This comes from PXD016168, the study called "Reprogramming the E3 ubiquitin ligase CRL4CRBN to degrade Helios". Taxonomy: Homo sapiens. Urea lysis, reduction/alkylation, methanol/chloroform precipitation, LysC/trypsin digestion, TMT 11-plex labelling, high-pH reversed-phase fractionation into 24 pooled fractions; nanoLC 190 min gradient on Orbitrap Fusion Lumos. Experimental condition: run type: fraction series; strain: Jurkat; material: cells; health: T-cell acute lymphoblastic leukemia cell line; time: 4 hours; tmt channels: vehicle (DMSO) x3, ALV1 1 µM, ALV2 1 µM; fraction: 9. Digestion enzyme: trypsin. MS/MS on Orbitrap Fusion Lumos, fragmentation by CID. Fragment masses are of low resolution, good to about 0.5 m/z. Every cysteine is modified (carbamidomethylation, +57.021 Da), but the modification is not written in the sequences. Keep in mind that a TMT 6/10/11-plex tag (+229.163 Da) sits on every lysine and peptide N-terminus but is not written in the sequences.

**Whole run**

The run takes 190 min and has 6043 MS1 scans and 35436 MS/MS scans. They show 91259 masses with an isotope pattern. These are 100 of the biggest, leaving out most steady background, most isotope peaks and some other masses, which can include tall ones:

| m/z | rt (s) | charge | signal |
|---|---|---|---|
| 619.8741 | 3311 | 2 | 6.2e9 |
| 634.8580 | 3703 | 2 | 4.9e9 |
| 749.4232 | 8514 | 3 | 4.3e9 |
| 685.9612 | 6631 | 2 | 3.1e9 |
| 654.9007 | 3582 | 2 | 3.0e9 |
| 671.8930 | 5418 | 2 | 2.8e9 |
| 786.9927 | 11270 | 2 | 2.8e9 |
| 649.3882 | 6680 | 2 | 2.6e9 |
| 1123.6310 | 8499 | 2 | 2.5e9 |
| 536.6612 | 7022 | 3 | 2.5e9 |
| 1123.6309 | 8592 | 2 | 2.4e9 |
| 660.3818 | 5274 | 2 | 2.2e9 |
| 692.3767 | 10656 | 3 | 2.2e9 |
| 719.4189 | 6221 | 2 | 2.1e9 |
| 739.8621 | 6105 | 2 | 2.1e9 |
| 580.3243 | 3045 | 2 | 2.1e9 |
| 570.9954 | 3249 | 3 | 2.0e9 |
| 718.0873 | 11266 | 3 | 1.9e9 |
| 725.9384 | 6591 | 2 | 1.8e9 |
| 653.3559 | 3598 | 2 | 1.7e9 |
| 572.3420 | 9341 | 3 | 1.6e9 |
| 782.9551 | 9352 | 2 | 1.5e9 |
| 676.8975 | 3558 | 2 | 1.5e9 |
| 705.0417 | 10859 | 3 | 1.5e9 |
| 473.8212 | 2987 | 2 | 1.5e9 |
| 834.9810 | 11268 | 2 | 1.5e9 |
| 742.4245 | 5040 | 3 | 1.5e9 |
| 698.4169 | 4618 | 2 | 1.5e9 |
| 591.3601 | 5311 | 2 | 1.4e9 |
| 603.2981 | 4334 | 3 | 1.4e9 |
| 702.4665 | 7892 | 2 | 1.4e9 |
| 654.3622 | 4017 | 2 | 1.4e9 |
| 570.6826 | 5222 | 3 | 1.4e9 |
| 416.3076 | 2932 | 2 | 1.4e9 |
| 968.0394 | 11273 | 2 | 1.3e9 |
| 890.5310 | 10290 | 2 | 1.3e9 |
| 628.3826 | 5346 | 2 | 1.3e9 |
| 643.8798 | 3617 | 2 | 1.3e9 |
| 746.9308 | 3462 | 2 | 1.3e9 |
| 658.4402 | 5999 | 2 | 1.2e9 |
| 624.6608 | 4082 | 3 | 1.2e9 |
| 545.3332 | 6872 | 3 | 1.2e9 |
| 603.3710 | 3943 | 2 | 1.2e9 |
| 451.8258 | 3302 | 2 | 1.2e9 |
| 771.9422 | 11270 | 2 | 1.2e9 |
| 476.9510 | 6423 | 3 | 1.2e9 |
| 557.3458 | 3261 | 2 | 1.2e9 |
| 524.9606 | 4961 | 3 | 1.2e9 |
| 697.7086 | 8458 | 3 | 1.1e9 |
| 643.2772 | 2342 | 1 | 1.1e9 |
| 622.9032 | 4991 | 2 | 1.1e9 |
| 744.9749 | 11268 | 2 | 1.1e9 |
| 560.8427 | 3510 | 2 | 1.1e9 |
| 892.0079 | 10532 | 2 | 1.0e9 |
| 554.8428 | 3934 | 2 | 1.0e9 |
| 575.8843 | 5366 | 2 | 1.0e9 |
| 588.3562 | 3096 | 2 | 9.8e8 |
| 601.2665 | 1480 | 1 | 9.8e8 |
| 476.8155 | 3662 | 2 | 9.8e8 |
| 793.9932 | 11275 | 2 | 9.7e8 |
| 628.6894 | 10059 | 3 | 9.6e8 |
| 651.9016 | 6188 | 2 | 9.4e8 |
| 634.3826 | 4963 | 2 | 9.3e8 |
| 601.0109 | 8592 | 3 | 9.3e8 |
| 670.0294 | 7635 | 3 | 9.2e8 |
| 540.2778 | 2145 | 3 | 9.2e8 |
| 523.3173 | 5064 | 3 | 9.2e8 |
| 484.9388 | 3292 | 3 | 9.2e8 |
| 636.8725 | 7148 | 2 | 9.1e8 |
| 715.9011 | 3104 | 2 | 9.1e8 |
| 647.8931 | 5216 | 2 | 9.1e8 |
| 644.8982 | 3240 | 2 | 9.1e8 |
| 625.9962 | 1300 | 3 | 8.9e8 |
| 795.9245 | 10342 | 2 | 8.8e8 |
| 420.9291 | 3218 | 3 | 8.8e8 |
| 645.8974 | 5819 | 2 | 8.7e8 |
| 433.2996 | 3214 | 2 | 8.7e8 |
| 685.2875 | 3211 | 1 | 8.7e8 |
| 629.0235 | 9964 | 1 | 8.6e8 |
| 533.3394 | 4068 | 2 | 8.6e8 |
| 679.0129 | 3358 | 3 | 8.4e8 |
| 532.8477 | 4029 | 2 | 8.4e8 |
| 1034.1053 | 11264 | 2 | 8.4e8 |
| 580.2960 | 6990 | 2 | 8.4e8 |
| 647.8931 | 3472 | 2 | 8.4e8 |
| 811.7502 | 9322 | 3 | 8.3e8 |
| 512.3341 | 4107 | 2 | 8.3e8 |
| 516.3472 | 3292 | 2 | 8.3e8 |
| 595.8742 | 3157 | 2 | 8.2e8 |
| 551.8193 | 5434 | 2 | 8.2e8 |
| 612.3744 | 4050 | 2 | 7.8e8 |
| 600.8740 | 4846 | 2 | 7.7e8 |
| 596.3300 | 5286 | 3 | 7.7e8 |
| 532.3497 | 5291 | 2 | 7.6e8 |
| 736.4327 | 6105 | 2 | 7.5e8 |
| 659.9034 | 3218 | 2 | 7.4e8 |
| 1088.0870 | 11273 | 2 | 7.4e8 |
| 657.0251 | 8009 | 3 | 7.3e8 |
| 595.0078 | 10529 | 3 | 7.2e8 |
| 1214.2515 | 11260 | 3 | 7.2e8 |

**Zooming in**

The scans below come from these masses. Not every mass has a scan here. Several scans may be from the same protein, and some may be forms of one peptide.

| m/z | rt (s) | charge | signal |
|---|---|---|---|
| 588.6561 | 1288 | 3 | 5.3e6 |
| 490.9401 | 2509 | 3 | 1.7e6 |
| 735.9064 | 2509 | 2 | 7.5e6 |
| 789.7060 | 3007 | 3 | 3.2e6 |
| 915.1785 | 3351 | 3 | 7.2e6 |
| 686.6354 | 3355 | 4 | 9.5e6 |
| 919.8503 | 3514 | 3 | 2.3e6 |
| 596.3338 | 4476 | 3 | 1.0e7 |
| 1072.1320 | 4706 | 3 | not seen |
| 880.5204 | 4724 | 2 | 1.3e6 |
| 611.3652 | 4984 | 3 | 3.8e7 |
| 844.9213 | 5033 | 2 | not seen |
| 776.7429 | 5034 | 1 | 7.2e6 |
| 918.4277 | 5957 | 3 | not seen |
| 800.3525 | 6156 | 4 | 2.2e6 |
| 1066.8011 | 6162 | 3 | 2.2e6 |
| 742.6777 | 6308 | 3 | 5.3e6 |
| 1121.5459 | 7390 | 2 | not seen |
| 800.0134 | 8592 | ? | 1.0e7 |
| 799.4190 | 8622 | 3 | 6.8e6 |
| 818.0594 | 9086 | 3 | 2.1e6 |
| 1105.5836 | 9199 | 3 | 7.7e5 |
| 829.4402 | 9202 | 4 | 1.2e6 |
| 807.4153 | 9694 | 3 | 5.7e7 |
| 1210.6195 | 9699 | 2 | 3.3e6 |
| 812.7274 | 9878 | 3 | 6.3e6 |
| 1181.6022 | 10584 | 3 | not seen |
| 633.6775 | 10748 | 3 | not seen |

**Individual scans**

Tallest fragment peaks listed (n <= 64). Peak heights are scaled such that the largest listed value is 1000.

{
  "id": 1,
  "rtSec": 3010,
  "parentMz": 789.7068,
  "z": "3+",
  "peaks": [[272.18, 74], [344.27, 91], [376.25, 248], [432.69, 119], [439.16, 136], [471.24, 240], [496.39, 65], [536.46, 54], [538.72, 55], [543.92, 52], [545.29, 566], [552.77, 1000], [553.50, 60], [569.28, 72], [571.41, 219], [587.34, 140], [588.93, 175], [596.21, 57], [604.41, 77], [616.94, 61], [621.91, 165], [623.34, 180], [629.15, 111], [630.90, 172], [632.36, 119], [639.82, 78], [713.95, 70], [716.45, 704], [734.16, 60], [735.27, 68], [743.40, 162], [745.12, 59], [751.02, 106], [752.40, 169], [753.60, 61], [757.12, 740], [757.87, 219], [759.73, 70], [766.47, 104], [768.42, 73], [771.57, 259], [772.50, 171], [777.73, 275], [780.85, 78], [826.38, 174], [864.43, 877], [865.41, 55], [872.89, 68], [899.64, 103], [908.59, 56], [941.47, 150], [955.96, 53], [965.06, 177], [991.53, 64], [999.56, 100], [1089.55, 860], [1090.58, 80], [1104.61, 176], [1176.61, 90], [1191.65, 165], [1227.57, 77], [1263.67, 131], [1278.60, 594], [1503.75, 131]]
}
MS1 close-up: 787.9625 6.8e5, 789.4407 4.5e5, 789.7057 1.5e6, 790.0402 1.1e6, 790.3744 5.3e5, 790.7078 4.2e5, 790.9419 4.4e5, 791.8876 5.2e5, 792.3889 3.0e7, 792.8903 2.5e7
Assignments: {"272.18": "y2", "439.16": "y3", "623.34": "y5", "864.43": "y8", "432.69": "y8²⁺", "1089.55": "y10", "545.29": "y10²⁺", "1176.61": "y11", "588.93": "y11²⁺", "1263.67": "y12", "632.36": "y12²⁺", "713.95": "y13²⁺", "826.38": "y15²⁺", "344.27": "b1", "569.28": "b3", "716.45": "b4", "941.47": "b6", "471.24": "b6²⁺", "1104.61": "b7", "552.77": "b7²⁺", "1191.65": "b8", "1278.60": "b9", "639.82": "b9²⁺", "1503.75": "b11", "752.40": "b11²⁺", "872.89": "b14²⁺", "908.59": "b15²⁺", "965.06": "b16²⁺", "766.47": "y8-H3PO4", "991.53": "y10-H3PO4", "496.39": "y10-H3PO4²⁺", "536.46": "y10-H2O²⁺", "630.90": "b9-H2O²⁺", "743.40": "b11-H2O²⁺", "999.56": "b17-H3PO4²⁺", "777.73": "y14²⁺ or y15-H3PO4²⁺", "899.64": "b15-H2O²⁺ or y16²⁺", "757.12": "p-H3PO4³⁺", "865.41": "y8 13C", "1090.58": "y10 13C"}
Potential peptides:
- NPQM[+15.9949]PQYSSPQPGSALS[+79.9663]PR | very strong, 98%
Protein: AT-rich interactive domain-containing protein 1A (ARID1A, O14497)

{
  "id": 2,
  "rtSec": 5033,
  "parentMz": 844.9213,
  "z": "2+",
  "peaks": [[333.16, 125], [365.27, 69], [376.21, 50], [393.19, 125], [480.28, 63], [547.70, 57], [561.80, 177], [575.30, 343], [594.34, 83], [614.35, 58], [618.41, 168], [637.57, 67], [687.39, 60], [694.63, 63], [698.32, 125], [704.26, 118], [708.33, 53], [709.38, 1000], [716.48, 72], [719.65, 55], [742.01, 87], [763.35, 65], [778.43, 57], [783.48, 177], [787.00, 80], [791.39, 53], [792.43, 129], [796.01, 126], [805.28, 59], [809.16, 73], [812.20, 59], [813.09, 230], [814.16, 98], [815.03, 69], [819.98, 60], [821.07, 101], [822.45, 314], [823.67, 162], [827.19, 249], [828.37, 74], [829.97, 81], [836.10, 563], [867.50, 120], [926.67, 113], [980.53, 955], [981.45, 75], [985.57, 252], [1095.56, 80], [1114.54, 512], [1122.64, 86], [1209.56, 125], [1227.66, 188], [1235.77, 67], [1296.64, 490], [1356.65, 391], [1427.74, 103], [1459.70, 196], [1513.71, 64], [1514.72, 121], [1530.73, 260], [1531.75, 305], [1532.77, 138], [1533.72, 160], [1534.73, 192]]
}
Assignments: {"333.16": "y3", "575.30": "y5", "704.26": "y6", "867.50": "y7", "980.53": "y8", "1095.56": "y9", "1209.56": "y10", "1296.64": "y11", "393.19": "b1", "480.28": "b2", "594.34": "b3", "709.38": "b4", "822.45": "b5", "985.57": "b6", "1114.54": "b7", "1227.66": "b8", "1356.65": "b9", "1427.74": "b10", "1514.72": "b11", "687.39": "y6-NH3", "805.28": "b5-NH3", "365.27": "a1", "836.10": "p-H2O²⁺", "981.45": "y8 13C"}
Potential peptides:
- YSNDLYELQ[+0.9840]ASR | very strong, 99%
Protein: Host cell factor 1 (HCFC1, P51610)

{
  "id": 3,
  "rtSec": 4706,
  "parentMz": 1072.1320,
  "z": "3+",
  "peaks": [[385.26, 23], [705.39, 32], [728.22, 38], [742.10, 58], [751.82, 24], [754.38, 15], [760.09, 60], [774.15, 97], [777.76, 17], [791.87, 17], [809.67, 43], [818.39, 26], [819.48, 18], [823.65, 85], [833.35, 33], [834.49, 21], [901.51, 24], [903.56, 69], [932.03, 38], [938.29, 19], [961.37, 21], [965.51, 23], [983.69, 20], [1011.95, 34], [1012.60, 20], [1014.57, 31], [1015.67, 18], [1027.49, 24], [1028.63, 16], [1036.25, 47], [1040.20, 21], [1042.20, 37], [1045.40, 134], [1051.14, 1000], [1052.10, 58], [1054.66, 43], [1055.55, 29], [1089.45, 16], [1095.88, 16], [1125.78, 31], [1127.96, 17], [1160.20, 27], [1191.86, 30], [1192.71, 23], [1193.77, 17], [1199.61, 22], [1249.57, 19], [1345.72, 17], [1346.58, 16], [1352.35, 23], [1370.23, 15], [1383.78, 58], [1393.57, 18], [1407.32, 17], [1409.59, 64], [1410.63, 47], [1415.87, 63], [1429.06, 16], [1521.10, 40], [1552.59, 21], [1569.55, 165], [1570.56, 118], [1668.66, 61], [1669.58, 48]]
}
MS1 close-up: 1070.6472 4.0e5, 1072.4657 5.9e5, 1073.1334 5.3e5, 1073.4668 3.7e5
Assignments: {"385.26": "y3", "833.35": "y6", "961.37": "y7", "1089.45": "y8", "1569.55": "y11", "1668.66": "y12", "932.03": "y14²⁺", "1011.95": "y15²⁺", "818.39": "b5", "965.51": "b6", "774.15": "b11²⁺", "823.65": "b12²⁺", "983.69": "b14²⁺", "1552.59": "y11-NH3", "834.49": "y6 13C", "1570.56": "y11 13C", "1669.58": "y12 13C"}
Potential peptides:
- EAQM[+15.9949]IFLNCGHVCCCQQCCQPLR | very strong, 99%
Protein: E3 ubiquitin-protein ligase LRSAM1 (LRSAM1, Q6UWE0)

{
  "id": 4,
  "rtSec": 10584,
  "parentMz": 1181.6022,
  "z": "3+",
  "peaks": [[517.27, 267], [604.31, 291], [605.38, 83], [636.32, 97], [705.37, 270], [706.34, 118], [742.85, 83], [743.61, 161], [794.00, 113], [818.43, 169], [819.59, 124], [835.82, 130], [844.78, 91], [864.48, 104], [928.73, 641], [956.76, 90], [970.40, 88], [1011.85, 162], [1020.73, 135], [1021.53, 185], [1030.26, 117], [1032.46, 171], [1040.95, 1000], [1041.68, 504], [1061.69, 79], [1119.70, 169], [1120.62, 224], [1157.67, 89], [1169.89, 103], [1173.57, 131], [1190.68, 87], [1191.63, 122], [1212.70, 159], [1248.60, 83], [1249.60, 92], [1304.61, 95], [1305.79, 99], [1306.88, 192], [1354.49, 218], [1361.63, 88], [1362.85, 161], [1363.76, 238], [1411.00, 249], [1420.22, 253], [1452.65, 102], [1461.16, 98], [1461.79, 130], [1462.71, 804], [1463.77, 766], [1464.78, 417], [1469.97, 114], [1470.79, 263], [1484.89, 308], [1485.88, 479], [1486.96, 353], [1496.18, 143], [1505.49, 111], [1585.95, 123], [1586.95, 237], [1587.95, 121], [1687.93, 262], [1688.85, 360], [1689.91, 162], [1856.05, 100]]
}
Assignments: {"517.27": "y5", "604.31": "y6", "705.37": "y7", "818.43": "y8", "1485.88": "y14", "743.61": "y14²⁺", "1586.95": "y15", "794.00": "y15²⁺", "1856.05": "y18", "928.73": "y18²⁺", "1040.95": "y20²⁺", "1212.70": "y25²⁺", "1248.60": "y26²⁺", "636.32": "b4", "864.48": "b8", "1190.68": "b12", "1304.61": "b14", "1361.63": "b15", "1462.71": "b16", "1687.93": "b18", "844.78": "b18²⁺", "1306.88": "b27²⁺", "1157.67": "y11-NH3", "1020.73": "b22-H2O²⁺", "1411.00": "b29-H2O²⁺", "1119.70": "b24-H2O²⁺ or b11", "605.38": "y6 13C", "706.34": "y7 13C", "1463.77": "b16 13C", "1486.96": "y14 13C", "1587.95": "y15 13C"}
Potential peptides:
- FGAMGGGGPSAAGGGTPQPTATPTLN[+0.9840]QLLTSPSSAR | weak, 40%
- FGAMGGGGPSAAGGGTPQPTATPTLNQLLTSPSSAR at M+1 | very weak, 20%
- FGAMGGGGPSAAGGGTPQPTATPTLNQ[+0.9840]LLTSPSSAR | very weak, 20%
Protein: AT-rich interactive domain-containing protein 1A (ARID1A, O14497), if the peptide is right

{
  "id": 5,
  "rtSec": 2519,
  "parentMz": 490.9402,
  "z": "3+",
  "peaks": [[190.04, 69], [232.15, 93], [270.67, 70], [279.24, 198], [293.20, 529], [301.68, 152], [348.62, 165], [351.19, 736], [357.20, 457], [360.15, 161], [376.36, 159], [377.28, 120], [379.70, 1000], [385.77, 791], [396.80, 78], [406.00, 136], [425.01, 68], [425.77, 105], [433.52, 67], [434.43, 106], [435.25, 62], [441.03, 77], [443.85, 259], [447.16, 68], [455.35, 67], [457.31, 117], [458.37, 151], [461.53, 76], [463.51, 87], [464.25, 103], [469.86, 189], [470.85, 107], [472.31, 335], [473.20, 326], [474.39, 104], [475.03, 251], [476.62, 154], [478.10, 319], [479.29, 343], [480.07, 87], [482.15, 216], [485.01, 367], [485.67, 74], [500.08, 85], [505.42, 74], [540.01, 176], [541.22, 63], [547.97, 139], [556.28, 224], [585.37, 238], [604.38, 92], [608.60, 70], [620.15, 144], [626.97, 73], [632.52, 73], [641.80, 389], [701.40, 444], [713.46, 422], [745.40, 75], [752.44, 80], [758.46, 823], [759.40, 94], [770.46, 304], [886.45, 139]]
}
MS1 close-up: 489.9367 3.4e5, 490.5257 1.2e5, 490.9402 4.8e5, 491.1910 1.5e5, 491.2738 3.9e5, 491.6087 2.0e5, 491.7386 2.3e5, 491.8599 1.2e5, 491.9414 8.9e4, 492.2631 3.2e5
Assignments: {"232.15": "y2", "360.15": "y3", "604.38": "y5", "701.40": "y6", "351.19": "y6²⁺", "758.46": "y7", "379.70": "y7²⁺", "886.45": "y8", "443.85": "y8²⁺", "472.31": "b2", "585.37": "b3", "713.46": "b4", "770.46": "b5", "385.77": "b5²⁺", "434.43": "b6²⁺", "556.28": "b8²⁺", "752.44": "b5-H2O", "500.08": "b7²⁺ or y9²⁺", "485.01": "p-H2O³⁺", "759.40": "y7 13C"}
Potential peptides:
- QNLQGPMLQGR | very strong, 99%
Protein: Integrin alpha-L (ITGAL, P20701)

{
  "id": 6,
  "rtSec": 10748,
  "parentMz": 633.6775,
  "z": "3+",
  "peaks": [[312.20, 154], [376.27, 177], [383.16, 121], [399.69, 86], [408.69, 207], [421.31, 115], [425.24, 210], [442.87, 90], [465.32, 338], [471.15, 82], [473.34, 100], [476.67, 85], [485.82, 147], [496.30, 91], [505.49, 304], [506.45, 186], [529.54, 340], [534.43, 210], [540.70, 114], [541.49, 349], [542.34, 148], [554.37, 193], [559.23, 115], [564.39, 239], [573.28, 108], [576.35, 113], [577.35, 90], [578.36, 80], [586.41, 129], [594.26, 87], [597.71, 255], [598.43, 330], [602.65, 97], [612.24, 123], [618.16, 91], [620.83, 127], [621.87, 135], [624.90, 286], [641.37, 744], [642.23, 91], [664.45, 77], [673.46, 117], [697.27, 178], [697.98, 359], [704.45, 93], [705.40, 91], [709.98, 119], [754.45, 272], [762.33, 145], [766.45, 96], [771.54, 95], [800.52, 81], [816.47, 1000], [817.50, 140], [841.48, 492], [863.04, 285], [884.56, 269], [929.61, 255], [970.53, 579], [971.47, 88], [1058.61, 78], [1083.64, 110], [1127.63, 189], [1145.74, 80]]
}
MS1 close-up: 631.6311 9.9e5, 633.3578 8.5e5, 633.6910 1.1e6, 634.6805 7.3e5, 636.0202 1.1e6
Assignments: {"312.20": "y2", "425.24": "y3", "554.37": "y4", "641.37": "y5", "754.45": "y6", "841.48": "y7", "421.31": "y7²⁺", "970.53": "y8", "485.82": "y8²⁺", "1083.64": "y9", "816.47": "b5", "929.61": "b6", "465.32": "b6²⁺", "1058.61": "b7", "573.28": "b8²⁺", "673.46": "b10²⁺", "863.04": "b13²⁺", "1127.63": "b8-H2O", "620.83": "b9-H2O²⁺", "664.45": "b10-H2O²⁺", "529.54": "b7²⁺ or b3", "642.23": "y5 13C", "817.50": "b5 13C", "971.47": "y8 13C"}
Potential peptides:
- AIDTWIESISELHR | very strong, 99%
Protein: Intraflagellar transport protein 46 homolog (IFT46, Q9NQC8)

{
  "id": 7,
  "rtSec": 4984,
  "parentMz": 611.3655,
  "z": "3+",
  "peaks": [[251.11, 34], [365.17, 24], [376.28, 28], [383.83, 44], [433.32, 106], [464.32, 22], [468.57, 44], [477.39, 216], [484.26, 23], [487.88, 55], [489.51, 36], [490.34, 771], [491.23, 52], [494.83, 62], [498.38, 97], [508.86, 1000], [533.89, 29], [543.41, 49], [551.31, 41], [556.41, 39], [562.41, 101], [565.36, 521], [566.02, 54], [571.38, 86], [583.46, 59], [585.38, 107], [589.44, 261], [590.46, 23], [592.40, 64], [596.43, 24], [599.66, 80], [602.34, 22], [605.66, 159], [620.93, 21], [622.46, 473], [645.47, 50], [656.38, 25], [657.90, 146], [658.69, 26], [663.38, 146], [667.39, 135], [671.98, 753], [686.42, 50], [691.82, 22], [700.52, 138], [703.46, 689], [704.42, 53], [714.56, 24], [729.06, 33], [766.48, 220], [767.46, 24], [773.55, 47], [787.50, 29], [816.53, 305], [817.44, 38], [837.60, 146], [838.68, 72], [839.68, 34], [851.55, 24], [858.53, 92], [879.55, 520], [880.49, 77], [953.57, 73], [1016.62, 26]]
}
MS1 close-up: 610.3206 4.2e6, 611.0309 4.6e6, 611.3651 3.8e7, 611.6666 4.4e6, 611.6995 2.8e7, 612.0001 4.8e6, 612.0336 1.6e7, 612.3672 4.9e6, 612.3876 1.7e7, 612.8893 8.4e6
Assignments: {"376.28": "y1", "433.32": "y2", "490.34": "y3", "589.44": "y4", "703.46": "y5", "816.53": "y6", "953.57": "y7", "477.39": "y7²⁺", "533.89": "y8²⁺", "583.46": "y9²⁺", "773.55": "y13²⁺", "667.39": "b5", "766.48": "b6", "879.55": "b7", "1016.62": "b8", "508.86": "b8²⁺", "565.36": "b9²⁺", "622.46": "b10²⁺", "671.98": "b11²⁺", "700.52": "b12²⁺", "729.06": "b13²⁺", "571.38": "y4-H2O", "686.42": "y5-NH3", "663.38": "b11-NH3²⁺ or b11-H2O²⁺", "605.66": "p-H2O³⁺", "491.23": "y3 13C", "590.46": "y4 13C", "704.42": "y5 13C", "767.46": "b6 13C", "817.44": "y6 13C", "880.49": "b7 13C"}
Potential peptides:
- GPPGEVIHLNVGGK | very strong, 99%
Protein: SH3KBP1-binding protein 1 (SHKBP1, Q8TBC3)

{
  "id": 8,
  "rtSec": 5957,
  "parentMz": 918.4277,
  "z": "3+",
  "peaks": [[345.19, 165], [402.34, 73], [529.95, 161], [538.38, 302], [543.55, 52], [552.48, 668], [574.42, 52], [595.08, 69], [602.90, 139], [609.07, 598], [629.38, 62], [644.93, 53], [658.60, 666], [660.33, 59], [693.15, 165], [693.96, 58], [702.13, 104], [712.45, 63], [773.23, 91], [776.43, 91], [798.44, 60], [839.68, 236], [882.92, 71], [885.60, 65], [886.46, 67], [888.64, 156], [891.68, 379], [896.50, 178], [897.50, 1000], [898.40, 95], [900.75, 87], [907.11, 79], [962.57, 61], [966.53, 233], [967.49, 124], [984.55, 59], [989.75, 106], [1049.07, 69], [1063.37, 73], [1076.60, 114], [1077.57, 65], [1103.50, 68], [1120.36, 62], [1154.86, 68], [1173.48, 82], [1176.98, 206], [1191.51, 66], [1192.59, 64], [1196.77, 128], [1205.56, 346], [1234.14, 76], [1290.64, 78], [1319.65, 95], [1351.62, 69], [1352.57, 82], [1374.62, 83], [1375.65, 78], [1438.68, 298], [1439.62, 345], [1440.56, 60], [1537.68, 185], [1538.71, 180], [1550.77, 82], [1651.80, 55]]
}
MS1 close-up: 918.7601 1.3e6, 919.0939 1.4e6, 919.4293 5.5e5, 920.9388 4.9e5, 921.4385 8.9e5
Assignments: {"402.34": "y3", "629.38": "y5", "776.43": "y6", "962.57": "y7", "1076.60": "y8", "1191.51": "y9", "1351.62": "y10", "1438.68": "y11", "1537.68": "y12", "1205.56": "y20²⁺", "966.53": "b7", "1103.50": "b8", "552.48": "b8²⁺", "609.07": "b9²⁺", "658.60": "b10²⁺", "702.13": "b11²⁺", "839.68": "b13²⁺", "896.50": "b14²⁺", "989.75": "b15²⁺", "885.60": "y14-H2O²⁺", "1196.77": "y20-H2O²⁺", "693.15": "b11-H2O²⁺", "773.23": "b12-H2O²⁺ or b12-NH3²⁺", "1176.98": "y19²⁺ or b18²⁺", "967.49": "b7 13C", "1077.57": "y8 13C", "1538.71": "y12 13C"}
Potential peptides:
- NGETYN[+0.9840]GHLVSCDNWM[+15.9949]NINLR | moderate, 80%
- N[+0.9840]GETYNGHLVSCDNWM[+15.9949]NINLR | very weak, 15%
The fragments leave the site open.
Protein: U6 snRNA-associated Sm-like protein LSm4 (LSM4, Q9Y4Z0)

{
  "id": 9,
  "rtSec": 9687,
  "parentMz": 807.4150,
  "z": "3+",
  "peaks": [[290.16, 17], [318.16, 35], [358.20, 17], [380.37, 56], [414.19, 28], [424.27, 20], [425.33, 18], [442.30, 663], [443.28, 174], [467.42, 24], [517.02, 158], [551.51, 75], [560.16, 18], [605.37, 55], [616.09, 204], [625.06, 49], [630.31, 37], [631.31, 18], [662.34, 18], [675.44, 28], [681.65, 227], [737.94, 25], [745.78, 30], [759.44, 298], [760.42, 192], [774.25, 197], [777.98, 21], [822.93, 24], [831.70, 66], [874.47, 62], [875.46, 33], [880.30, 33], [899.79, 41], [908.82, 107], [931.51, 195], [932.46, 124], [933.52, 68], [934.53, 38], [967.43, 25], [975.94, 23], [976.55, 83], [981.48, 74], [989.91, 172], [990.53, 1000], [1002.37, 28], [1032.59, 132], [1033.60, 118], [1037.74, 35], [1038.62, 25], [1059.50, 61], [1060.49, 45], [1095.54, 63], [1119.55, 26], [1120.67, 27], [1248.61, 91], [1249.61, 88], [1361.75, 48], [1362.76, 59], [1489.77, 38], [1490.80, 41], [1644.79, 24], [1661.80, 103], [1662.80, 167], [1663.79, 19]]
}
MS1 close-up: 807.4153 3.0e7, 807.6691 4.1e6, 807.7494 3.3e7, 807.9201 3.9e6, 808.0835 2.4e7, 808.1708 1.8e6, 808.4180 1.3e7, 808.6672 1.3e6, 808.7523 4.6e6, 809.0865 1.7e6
Assignments: {"442.30": "y4", "605.37": "y5", "662.34": "y6", "759.44": "y7", "380.37": "y7²⁺", "874.47": "y8", "931.51": "y9", "1059.50": "y10", "358.20": "b1", "675.44": "b4", "933.52": "b6", "1032.59": "b7", "517.02": "b7²⁺", "1119.55": "b8", "1248.61": "b9", "1361.75": "b10", "681.65": "b10²⁺", "1489.77": "b11", "774.25": "b12²⁺", "1661.80": "b13", "908.82": "b15²⁺", "989.91": "b16²⁺", "424.27": "y4-H2O", "1644.79": "b13-NH3", "443.28": "y4 13C", "760.42": "y7 13C", "875.46": "y8 13C", "932.46": "y9 13C", "934.53": "b6 13C", "1060.49": "y10 13C", "1249.61": "b9 13C", "1490.80": "b11 13C"}
Potential peptides:
- QLGFEEVSELQGDPGYPLGR | very strong, 99%
Protein: Integrin alpha-L (ITGAL, P20701)

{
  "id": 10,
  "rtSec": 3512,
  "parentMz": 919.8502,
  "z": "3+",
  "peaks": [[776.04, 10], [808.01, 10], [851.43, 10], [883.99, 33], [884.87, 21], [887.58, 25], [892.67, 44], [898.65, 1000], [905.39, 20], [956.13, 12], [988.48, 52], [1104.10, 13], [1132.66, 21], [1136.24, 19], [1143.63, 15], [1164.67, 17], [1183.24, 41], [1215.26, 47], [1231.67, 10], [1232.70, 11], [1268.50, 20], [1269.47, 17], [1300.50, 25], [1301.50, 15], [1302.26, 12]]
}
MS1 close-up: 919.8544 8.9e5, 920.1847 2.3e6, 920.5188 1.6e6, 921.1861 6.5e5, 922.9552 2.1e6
Assignments: {"887.58": "y7", "988.48": "y17²⁺", "1215.26": "y22²⁺"}
Potential peptides:
- VTGPQATTGTPLVTM[+15.9949]R[+14.0157]PASQAGK | very weak, 35%
Protein: Host cell factor 1 (HCFC1, P51610), if the peptide is right

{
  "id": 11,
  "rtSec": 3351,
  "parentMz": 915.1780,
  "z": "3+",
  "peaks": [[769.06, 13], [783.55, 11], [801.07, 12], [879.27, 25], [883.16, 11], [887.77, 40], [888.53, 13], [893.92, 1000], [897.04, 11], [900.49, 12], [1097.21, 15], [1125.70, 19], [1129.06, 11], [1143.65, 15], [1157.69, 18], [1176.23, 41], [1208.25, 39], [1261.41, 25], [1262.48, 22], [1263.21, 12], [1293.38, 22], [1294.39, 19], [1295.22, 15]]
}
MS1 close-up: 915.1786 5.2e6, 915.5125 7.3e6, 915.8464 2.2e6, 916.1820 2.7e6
Assignments: {"887.77": "y7", "1208.25": "y22²⁺"}
Potential peptides:
- VTGPQATTGTPLVTM[+15.9949]RPASQAGK | strong, 90%
Protein: Host cell factor 1 (HCFC1, P51610)

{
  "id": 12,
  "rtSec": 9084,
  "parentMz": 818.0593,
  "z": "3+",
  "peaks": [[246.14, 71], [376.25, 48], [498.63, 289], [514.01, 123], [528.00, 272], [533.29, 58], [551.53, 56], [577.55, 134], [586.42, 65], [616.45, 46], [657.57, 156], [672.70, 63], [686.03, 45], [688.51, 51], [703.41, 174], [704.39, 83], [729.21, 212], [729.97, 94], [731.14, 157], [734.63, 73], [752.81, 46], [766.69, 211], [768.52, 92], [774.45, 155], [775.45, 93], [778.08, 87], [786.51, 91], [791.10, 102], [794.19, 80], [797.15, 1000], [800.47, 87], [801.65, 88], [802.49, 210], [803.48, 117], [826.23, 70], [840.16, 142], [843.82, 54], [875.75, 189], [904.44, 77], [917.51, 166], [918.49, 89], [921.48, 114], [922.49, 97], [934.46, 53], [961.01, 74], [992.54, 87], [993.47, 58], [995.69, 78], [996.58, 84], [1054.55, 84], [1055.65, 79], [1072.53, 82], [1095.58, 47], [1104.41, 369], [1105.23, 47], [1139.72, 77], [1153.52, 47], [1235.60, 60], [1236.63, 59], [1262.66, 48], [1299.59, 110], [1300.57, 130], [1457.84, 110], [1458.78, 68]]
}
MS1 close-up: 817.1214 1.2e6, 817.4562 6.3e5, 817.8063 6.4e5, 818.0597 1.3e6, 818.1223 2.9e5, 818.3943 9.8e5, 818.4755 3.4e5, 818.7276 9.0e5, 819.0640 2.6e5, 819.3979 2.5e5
Assignments: {"246.14": "y2", "533.29": "y5", "703.41": "y7", "774.45": "y8", "921.48": "y9", "992.54": "y10", "1299.59": "y12", "768.52": "y14²⁺", "802.49": "b5", "917.51": "b6", "1054.55": "b7", "528.00": "b7²⁺", "1153.52": "b8", "577.55": "b8²⁺", "657.57": "b9²⁺", "731.14": "b10²⁺", "766.69": "b11²⁺", "840.16": "b12²⁺", "875.75": "b13²⁺", "1104.41": "b18²⁺", "704.39": "y7 13C", "775.45": "y8 13C", "803.48": "b5 13C", "918.49": "b6 13C", "993.47": "y10 13C"}
Potential peptides:
- ICALDDHVCM[+15.9949]AFAGLTADAR | very strong, 99%
Protein: Isoform 3 of Proteasome subunit alpha-type 8 (PSMA8, Q8TAA3-5)

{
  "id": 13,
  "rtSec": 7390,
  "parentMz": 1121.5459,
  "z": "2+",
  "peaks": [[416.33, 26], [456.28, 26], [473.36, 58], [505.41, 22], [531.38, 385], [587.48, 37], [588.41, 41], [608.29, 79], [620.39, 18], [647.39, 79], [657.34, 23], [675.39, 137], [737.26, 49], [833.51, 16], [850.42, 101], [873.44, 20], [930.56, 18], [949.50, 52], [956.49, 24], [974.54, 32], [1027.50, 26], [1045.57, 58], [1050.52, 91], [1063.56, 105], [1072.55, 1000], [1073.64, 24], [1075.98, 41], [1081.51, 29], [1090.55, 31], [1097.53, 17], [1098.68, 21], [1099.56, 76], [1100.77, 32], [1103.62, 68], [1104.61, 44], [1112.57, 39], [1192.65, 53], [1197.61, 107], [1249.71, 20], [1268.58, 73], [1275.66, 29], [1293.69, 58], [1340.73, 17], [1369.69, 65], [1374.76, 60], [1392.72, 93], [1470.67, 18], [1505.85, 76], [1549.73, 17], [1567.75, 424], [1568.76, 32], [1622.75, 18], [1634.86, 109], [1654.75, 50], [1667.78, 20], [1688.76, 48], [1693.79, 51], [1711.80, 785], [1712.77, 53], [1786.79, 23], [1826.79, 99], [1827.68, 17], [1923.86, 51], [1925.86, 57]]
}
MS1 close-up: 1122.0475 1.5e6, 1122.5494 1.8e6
Assignments: {"608.29": "y5", "737.26": "y6", "850.42": "y7", "949.50": "y8", "1050.52": "y9", "1197.61": "y10", "1268.58": "y11", "1369.69": "y12", "1470.67": "y13", "1567.75": "y14", "1654.75": "y15", "1711.80": "y16", "1826.79": "y17", "1925.86": "y18", "416.33": "b2", "531.38": "b3", "588.41": "b4", "675.39": "b5", "873.44": "b7", "974.54": "b8", "1045.57": "b9", "1192.65": "b10", "1293.69": "b11", "1392.72": "b12", "1505.85": "b13", "1634.86": "b14", "1923.86": "b16", "1549.73": "y14-H2O", "1693.79": "y16-H2O", "657.34": "b5-H2O", "956.49": "b8-H2O", "1027.50": "b9-H2O", "1275.66": "b11-H2O", "1374.76": "b12-H2O", "647.39": "a5", "1112.57": "p-H2O²⁺", "1568.76": "y14 13C", "1712.77": "y16 13C", "1827.68": "y17 13C"}
Potential peptides:
- SVDGSPTTAFTVLECEGSR | very strong, 99%
Protein: SH3KBP1-binding protein 1 (SHKBP1, Q8TBC3)

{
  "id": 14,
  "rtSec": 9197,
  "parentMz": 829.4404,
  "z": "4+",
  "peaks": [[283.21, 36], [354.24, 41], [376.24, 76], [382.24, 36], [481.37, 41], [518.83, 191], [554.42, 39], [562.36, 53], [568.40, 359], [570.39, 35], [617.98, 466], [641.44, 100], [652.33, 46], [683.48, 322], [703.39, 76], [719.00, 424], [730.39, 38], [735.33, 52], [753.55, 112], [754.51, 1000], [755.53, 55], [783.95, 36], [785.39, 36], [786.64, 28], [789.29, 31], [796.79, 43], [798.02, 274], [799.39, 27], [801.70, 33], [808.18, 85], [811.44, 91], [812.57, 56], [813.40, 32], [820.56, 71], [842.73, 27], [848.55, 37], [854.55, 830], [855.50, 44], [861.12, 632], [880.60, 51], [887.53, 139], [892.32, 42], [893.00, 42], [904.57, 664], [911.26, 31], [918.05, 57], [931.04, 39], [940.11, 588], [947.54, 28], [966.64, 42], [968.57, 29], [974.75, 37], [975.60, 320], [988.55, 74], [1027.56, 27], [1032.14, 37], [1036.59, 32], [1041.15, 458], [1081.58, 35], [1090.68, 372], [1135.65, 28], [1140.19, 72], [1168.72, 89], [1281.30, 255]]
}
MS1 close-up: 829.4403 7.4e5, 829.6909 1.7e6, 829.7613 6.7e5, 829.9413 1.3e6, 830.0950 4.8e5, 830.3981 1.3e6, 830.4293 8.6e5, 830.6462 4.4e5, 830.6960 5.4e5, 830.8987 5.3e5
Assignments: {"783.95": "y14²⁺", "861.12": "y16²⁺", "904.57": "y17²⁺", "940.11": "y18²⁺", "975.60": "y19²⁺", "1041.15": "y20²⁺", "1090.68": "y21²⁺", "1140.19": "y22²⁺", "1168.72": "y23²⁺", "1281.30": "y25²⁺", "854.55": "y25³⁺", "570.39": "b4", "641.44": "b5", "754.51": "b6", "1036.59": "b9", "518.83": "b9²⁺", "617.98": "b11²⁺", "719.00": "b13²⁺", "798.02": "b15²⁺", "1027.56": "y9-H2O", "481.37": "b3-H2O", "568.40": "b10²⁺ or y16-H2O³⁺", "755.53": "b6 13C"}
Potential peptides:
- APTAALPQGVVMAASPGSLHSPQQLAEEATR | very strong, 99%
Protein: cAMP-responsive element modulator (CREM, Q03060)

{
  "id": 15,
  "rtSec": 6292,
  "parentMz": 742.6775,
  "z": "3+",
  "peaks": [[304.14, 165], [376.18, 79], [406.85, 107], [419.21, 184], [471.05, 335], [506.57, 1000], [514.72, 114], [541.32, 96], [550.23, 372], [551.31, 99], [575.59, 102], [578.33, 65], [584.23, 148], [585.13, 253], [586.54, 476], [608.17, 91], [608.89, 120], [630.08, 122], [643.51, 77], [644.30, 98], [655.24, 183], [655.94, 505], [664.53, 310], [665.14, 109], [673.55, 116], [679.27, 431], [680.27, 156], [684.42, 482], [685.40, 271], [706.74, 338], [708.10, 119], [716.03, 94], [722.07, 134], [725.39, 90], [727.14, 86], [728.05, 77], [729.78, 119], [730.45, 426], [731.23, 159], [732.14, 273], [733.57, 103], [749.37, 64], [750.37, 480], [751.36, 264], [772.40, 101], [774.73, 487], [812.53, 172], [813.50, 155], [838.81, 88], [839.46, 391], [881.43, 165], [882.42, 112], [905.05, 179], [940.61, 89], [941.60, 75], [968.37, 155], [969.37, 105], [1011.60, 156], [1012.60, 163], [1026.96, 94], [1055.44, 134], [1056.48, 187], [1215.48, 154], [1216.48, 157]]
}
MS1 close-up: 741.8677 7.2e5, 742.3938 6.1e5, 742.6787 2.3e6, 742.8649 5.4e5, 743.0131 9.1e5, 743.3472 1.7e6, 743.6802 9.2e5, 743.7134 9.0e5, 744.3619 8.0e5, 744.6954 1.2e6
Assignments: {"304.14": "y2", "419.21": "y3", "550.23": "y4", "679.27": "y5", "750.37": "y6", "881.43": "y7", "968.37": "y8", "1055.44": "y9", "1215.48": "y10", "608.17": "y10²⁺", "643.51": "y11²⁺", "708.10": "y12²⁺", "684.42": "b4", "812.53": "b5", "940.61": "b6", "1011.60": "b7", "586.54": "b8²⁺", "630.08": "b9²⁺", "673.55": "b10²⁺", "774.73": "b12²⁺", "838.81": "b13²⁺", "664.53": "b10-H2O²⁺", "551.31": "y4 13C", "680.27": "y5 13C", "685.40": "b4 13C", "751.36": "y6 13C", "882.42": "y7 13C", "969.37": "y8 13C"}
Potential peptides:
- QNLVQQACSSMAEMDER | very strong, 99%
Protein: E3 ubiquitin-protein ligase LRSAM1 (LRSAM1, Q6UWE0)

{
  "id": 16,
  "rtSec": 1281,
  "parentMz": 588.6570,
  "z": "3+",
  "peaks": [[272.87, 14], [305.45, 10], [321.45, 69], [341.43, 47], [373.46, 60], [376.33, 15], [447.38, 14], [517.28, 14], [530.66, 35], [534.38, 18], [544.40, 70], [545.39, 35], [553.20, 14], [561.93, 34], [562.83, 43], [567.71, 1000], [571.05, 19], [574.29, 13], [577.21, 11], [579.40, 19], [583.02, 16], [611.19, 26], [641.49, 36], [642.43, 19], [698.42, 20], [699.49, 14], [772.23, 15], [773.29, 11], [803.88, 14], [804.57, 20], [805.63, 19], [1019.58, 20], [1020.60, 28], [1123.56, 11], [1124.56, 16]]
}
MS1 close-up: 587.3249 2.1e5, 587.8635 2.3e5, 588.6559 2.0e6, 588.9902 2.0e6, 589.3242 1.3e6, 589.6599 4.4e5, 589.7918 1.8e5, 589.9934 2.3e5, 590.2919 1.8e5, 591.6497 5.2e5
Assignments: {"544.40": "y3", "321.45": "y4²⁺", "698.42": "y5", "1019.58": "y8", "567.71": "y9²⁺", "373.46": "b4²⁺", "1123.56": "b8"}
Potential peptides:
- RPM[+15.9949]DGTYGPPAK | very strong, 99%
Protein: AT-rich interactive domain-containing protein 1A (ARID1A, O14497)

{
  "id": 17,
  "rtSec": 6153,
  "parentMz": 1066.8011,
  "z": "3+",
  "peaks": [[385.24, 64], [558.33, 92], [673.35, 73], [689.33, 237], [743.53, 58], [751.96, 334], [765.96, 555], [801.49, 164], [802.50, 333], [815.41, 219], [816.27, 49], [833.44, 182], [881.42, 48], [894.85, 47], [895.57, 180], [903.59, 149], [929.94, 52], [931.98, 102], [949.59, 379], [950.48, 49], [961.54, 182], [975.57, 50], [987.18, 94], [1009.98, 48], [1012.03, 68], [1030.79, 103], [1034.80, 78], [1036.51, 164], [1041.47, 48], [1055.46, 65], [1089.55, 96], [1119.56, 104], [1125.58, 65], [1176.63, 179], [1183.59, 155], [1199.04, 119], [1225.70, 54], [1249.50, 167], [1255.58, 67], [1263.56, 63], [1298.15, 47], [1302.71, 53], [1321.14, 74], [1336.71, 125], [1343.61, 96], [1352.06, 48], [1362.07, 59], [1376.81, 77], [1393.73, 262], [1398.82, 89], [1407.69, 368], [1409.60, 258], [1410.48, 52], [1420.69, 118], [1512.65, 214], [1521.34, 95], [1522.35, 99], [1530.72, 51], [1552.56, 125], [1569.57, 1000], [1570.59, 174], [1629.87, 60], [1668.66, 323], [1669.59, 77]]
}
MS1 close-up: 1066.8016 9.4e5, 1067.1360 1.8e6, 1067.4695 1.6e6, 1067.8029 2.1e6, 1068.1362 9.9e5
Relative to scan 3, the neutral mass is about 15.99 Da lighter. Recurring here: scan 3's y3, y6, y7, y8, y11, y12, y14²⁺ and y15²⁺. Moved by the same mass, divided by the ion's charge: that scan's b5 to 802.50, b6 to 949.59, b11²⁺ to 765.96, b14²⁺ to 975.57.
Assignments: {"385.24": "y3", "673.35": "y5", "833.44": "y6", "961.54": "y7", "1089.55": "y8", "1249.50": "y9", "1409.60": "y10", "1569.57": "y11", "1668.66": "y12", "903.59": "y13²⁺", "931.98": "y14²⁺", "1012.03": "y15²⁺", "1125.58": "y17²⁺", "1199.04": "y18²⁺", "1255.58": "y19²⁺", "1321.14": "y20²⁺", "881.42": "y20³⁺", "1420.69": "y22²⁺", "558.33": "b3", "689.33": "b4", "802.50": "b5", "949.59": "b6", "1176.63": "b8", "1336.71": "b9", "1393.73": "b10", "1530.72": "b11", "765.96": "b11²⁺", "1629.87": "b12", "895.57": "b13²⁺", "975.57": "b14²⁺", "1055.46": "b15²⁺", "1119.56": "b16²⁺", "1183.59": "b17²⁺", "1263.56": "b18²⁺", "1343.61": "b19²⁺", "1407.69": "b20²⁺", "1512.65": "b22²⁺", "1552.56": "y11-NH3", "1398.82": "b20-H2O²⁺", "815.41": "b12²⁺ or y6-H2O", "950.48": "b6 13C", "1410.48": "y10 13C", "1570.59": "y11 13C", "1669.59": "y12 13C"}
Potential peptides:
- EAQMIFLNCGHVCCCQQCCQPLR | very strong, 99%
Protein: E3 ubiquitin-protein ligase LRSAM1 (LRSAM1, Q6UWE0)

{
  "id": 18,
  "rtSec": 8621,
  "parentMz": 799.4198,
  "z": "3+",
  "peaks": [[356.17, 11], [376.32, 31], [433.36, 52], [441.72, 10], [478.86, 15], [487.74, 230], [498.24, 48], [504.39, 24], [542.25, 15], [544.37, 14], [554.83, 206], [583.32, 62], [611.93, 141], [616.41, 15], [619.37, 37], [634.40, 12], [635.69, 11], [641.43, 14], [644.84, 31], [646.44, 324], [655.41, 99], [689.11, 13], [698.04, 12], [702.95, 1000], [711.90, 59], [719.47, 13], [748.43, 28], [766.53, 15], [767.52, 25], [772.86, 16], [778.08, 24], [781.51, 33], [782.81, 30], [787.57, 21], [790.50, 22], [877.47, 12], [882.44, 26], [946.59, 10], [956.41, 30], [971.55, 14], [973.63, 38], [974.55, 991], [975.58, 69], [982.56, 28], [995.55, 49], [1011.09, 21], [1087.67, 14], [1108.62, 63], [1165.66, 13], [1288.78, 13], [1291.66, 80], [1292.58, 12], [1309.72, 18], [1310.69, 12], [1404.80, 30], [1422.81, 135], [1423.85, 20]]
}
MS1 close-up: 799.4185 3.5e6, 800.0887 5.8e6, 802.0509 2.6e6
Assignments: {"376.32": "y1", "433.36": "y2", "504.39": "y3", "619.37": "y4", "748.43": "y5", "974.55": "y7", "487.74": "y7²⁺", "644.84": "y11²⁺", "882.44": "b5", "995.55": "b6", "1108.62": "b7", "554.83": "b7²⁺", "1165.66": "b8", "583.32": "b8²⁺", "611.93": "b9²⁺", "1309.72": "b10", "655.41": "b10²⁺", "1422.81": "b11", "711.90": "b11²⁺", "982.56": "b16²⁺", "1291.66": "b10-H2O", "646.44": "b10-H2O²⁺", "1404.80": "b11-H2O", "702.95": "b11-H2O²⁺", "973.63": "b16-H2O²⁺", "975.58": "y7 13C", "1292.58": "b10-H2O 13C", "1310.69": "b10 13C", "1423.85": "b11 13C"}
Potential peptides:
- ECSIYLIGGSIPEEDAGK | very strong, 99%
Protein: Omega-amidase NIT2 (NIT2, Q9NQR4)

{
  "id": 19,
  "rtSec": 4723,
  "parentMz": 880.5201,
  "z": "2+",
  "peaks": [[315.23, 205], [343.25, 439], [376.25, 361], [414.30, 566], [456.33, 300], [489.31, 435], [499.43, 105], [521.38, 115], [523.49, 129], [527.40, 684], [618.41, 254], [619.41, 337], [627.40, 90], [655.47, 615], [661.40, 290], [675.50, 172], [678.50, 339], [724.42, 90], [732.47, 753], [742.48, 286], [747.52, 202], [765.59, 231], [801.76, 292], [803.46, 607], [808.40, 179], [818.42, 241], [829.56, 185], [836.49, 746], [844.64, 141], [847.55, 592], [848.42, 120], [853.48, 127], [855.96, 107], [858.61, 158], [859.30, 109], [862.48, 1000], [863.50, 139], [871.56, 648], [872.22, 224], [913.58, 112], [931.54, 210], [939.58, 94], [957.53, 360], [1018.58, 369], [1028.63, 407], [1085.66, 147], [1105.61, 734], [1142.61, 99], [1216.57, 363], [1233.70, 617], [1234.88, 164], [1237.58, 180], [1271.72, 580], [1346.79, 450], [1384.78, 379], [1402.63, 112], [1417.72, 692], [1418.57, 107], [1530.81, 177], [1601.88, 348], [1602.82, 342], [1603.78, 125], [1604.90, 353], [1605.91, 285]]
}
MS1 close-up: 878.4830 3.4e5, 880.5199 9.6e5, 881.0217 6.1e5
Assignments: {"376.25": "y1", "489.31": "y2", "618.41": "y3", "675.50": "y4", "732.47": "y5", "803.46": "y6", "931.54": "y7", "1018.58": "y8", "1105.61": "y9", "1233.70": "y10", "1346.79": "y11", "1417.72": "y12", "343.25": "b1", "414.30": "b2", "527.40": "b3", "655.47": "b4", "742.48": "b5", "829.56": "b6", "957.53": "b7", "1028.63": "b8", "1085.66": "b9", "1142.61": "b10", "1271.72": "b11", "1384.78": "b12", "913.58": "y7-H2O", "724.42": "b5-H2O", "939.58": "b7-H2O", "315.23": "a1", "499.43": "a3", "627.40": "a4", "871.56": "p-H2O²⁺", "1234.88": "y10 13C", "1418.57": "y12 13C"}
Potential peptides:
- LAIQSSQAGGELK | very strong, 99%
Protein: Host cell factor 1 (HCFC1, P51610)

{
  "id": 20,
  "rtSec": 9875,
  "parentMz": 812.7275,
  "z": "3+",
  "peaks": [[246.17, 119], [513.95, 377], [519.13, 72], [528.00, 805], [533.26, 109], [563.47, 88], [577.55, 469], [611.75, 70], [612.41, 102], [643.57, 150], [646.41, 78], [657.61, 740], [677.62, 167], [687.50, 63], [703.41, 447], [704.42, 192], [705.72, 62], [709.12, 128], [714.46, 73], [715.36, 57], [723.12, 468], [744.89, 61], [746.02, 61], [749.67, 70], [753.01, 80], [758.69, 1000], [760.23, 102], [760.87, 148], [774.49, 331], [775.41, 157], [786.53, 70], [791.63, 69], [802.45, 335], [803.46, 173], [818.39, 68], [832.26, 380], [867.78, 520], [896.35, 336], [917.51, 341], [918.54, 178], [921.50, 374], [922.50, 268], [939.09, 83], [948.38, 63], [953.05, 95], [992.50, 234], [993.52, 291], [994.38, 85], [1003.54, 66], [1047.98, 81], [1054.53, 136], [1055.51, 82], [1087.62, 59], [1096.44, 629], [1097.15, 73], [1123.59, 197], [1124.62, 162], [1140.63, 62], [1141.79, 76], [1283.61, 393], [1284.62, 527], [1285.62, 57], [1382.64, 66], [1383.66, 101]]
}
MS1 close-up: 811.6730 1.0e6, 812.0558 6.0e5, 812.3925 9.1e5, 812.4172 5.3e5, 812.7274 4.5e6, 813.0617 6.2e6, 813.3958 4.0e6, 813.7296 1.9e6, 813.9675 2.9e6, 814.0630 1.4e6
Against scan 12, this peptide measures about 16.00 Da lighter. The peaks in common include that scan's b8²⁺, b9²⁺, y2, y5, y7, y8, y9 and y10. Moved by the same mass, divided by the ion's charge: that scan's b10²⁺ to 723.12, b11²⁺ to 758.69, b12²⁺ to 832.26, b13²⁺ to 867.78, b18²⁺ to 1096.44.
Assignments: {"246.17": "y2", "533.26": "y5", "646.41": "y6", "703.41": "y7", "774.49": "y8", "921.50": "y9", "992.50": "y10", "1123.59": "y11", "1283.61": "y12", "1382.64": "y13", "760.23": "y14²⁺", "687.50": "b4", "802.45": "b5", "917.51": "b6", "1054.53": "b7", "528.00": "b7²⁺", "577.55": "b8²⁺", "657.61": "b9²⁺", "723.12": "b10²⁺", "758.69": "b11²⁺", "832.26": "b12²⁺", "867.78": "b13²⁺", "896.35": "b14²⁺", "1096.44": "b18²⁺", "704.42": "y7 13C", "775.41": "y8 13C", "803.46": "b5 13C", "918.54": "b6 13C", "922.50": "y9 13C", "1055.51": "b7 13C", "1124.62": "y11 13C"}
Potential peptides:
- ICALDDHVCMAFAGLTADAR | very strong, 99%
Protein: Isoform 3 of Proteasome subunit alpha-type 8 (PSMA8, Q8TAA3-5)

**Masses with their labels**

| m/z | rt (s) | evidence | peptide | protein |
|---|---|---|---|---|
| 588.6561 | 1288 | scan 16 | RPM[+15.9949]DGTYGPPAK | ARID1A |
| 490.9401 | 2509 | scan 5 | QNLQGPMLQGR | ITGAL |
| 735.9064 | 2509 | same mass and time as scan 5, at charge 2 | QNLQGPMLQGR | ITGAL |
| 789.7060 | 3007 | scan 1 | NPQM[+15.9949]PQYSSPQPGSALS[+79.9663]PR | ARID1A |
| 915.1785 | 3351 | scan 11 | VTGPQATTGTPLVTM[+15.9949]RPASQAGK | HCFC1 |
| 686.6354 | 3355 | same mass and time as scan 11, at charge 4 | VTGPQATTGTPLVTM[+15.9949]RPASQAGK | HCFC1 |
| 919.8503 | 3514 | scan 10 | VTGPQATTGTPLVTM[+15.9949]R[+14.0157]PASQAGK (only a guess) | HCFC1, if the peptide is right |
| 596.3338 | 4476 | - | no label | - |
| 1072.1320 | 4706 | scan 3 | EAQM[+15.9949]IFLNCGHVCCCQQCCQPLR | LRSAM1 |
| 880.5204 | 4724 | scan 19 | LAIQSSQAGGELK | HCFC1 |
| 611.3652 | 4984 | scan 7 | GPPGEVIHLNVGGK | SHKBP1 |
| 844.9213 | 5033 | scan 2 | YSNDLYELQ[+0.9840]ASR | HCFC1 |
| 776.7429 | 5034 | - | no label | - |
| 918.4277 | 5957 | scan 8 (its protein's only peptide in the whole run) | NGETYN[+0.9840]GHLVSCDNWM[+15.9949]NINLR (site uncertain) | LSM4 (rests on one peptide) |
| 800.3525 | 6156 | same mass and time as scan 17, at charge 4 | EAQMIFLNCGHVCCCQQCCQPLR | LRSAM1 |
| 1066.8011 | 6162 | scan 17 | EAQMIFLNCGHVCCCQQCCQPLR | LRSAM1 |
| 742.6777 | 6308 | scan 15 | QNLVQQACSSMAEMDER | LRSAM1 |
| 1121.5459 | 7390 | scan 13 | SVDGSPTTAFTVLECEGSR | SHKBP1 |
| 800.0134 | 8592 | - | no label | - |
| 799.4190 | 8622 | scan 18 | ECSIYLIGGSIPEEDAGK | NIT2 |
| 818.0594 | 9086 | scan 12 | ICALDDHVCM[+15.9949]AFAGLTADAR | PSMA8 |
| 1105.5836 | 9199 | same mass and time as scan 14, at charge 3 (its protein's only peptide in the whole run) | APTAALPQGVVMAASPGSLHSPQQLAEEATR | CREM (rests on one peptide) |
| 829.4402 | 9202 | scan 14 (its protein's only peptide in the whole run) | APTAALPQGVVMAASPGSLHSPQQLAEEATR | CREM (rests on one peptide) |
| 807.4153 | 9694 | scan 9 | QLGFEEVSELQGDPGYPLGR | ITGAL |
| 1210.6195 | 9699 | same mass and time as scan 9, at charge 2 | QLGFEEVSELQGDPGYPLGR | ITGAL |
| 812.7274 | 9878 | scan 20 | ICALDDHVCMAFAGLTADAR | PSMA8 |
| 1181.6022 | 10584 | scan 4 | FGAMGGGGPSAAGGGTPQPTATPTLN[+0.9840]QLLTSPSSAR (only a guess) | ARID1A, if the peptide is right |
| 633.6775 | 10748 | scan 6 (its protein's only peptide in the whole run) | AIDTWIESISELHR | IFT46 (rests on one peptide) |

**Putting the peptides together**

- Scans 1 and 16: 2 peptides of AT-rich interactive domain-containing protein 1A (ARID1A, O14497). These scans cover residues 756-774 and 1371-1382 of its 2285 residues. Scan 4 may belong here too.
- Scans 2, 11 and 19: 3 peptides of Host cell factor 1 (HCFC1, P51610). These scans cover residues 106-117, 489-511 and 1927-1939 of its 2035 residues. Scan 10 may belong here too.
- Scans 3, 15 and 17: 2 peptides of E3 ubiquitin-protein ligase LRSAM1 (LRSAM1, Q6UWE0). These scans cover residues 411-427 and 682-704 of its 723 residues.
- Scans 5 and 9: 2 peptides of Integrin alpha-L (ITGAL, P20701). These scans cover residues 134-144 and 501-520 of its 1170 residues.
- Scans 7 and 13: 2 peptides of SH3KBP1-binding protein 1 (SHKBP1, Q8TBC3). These scans cover residues 15-28 and 536-554 of its 707 residues.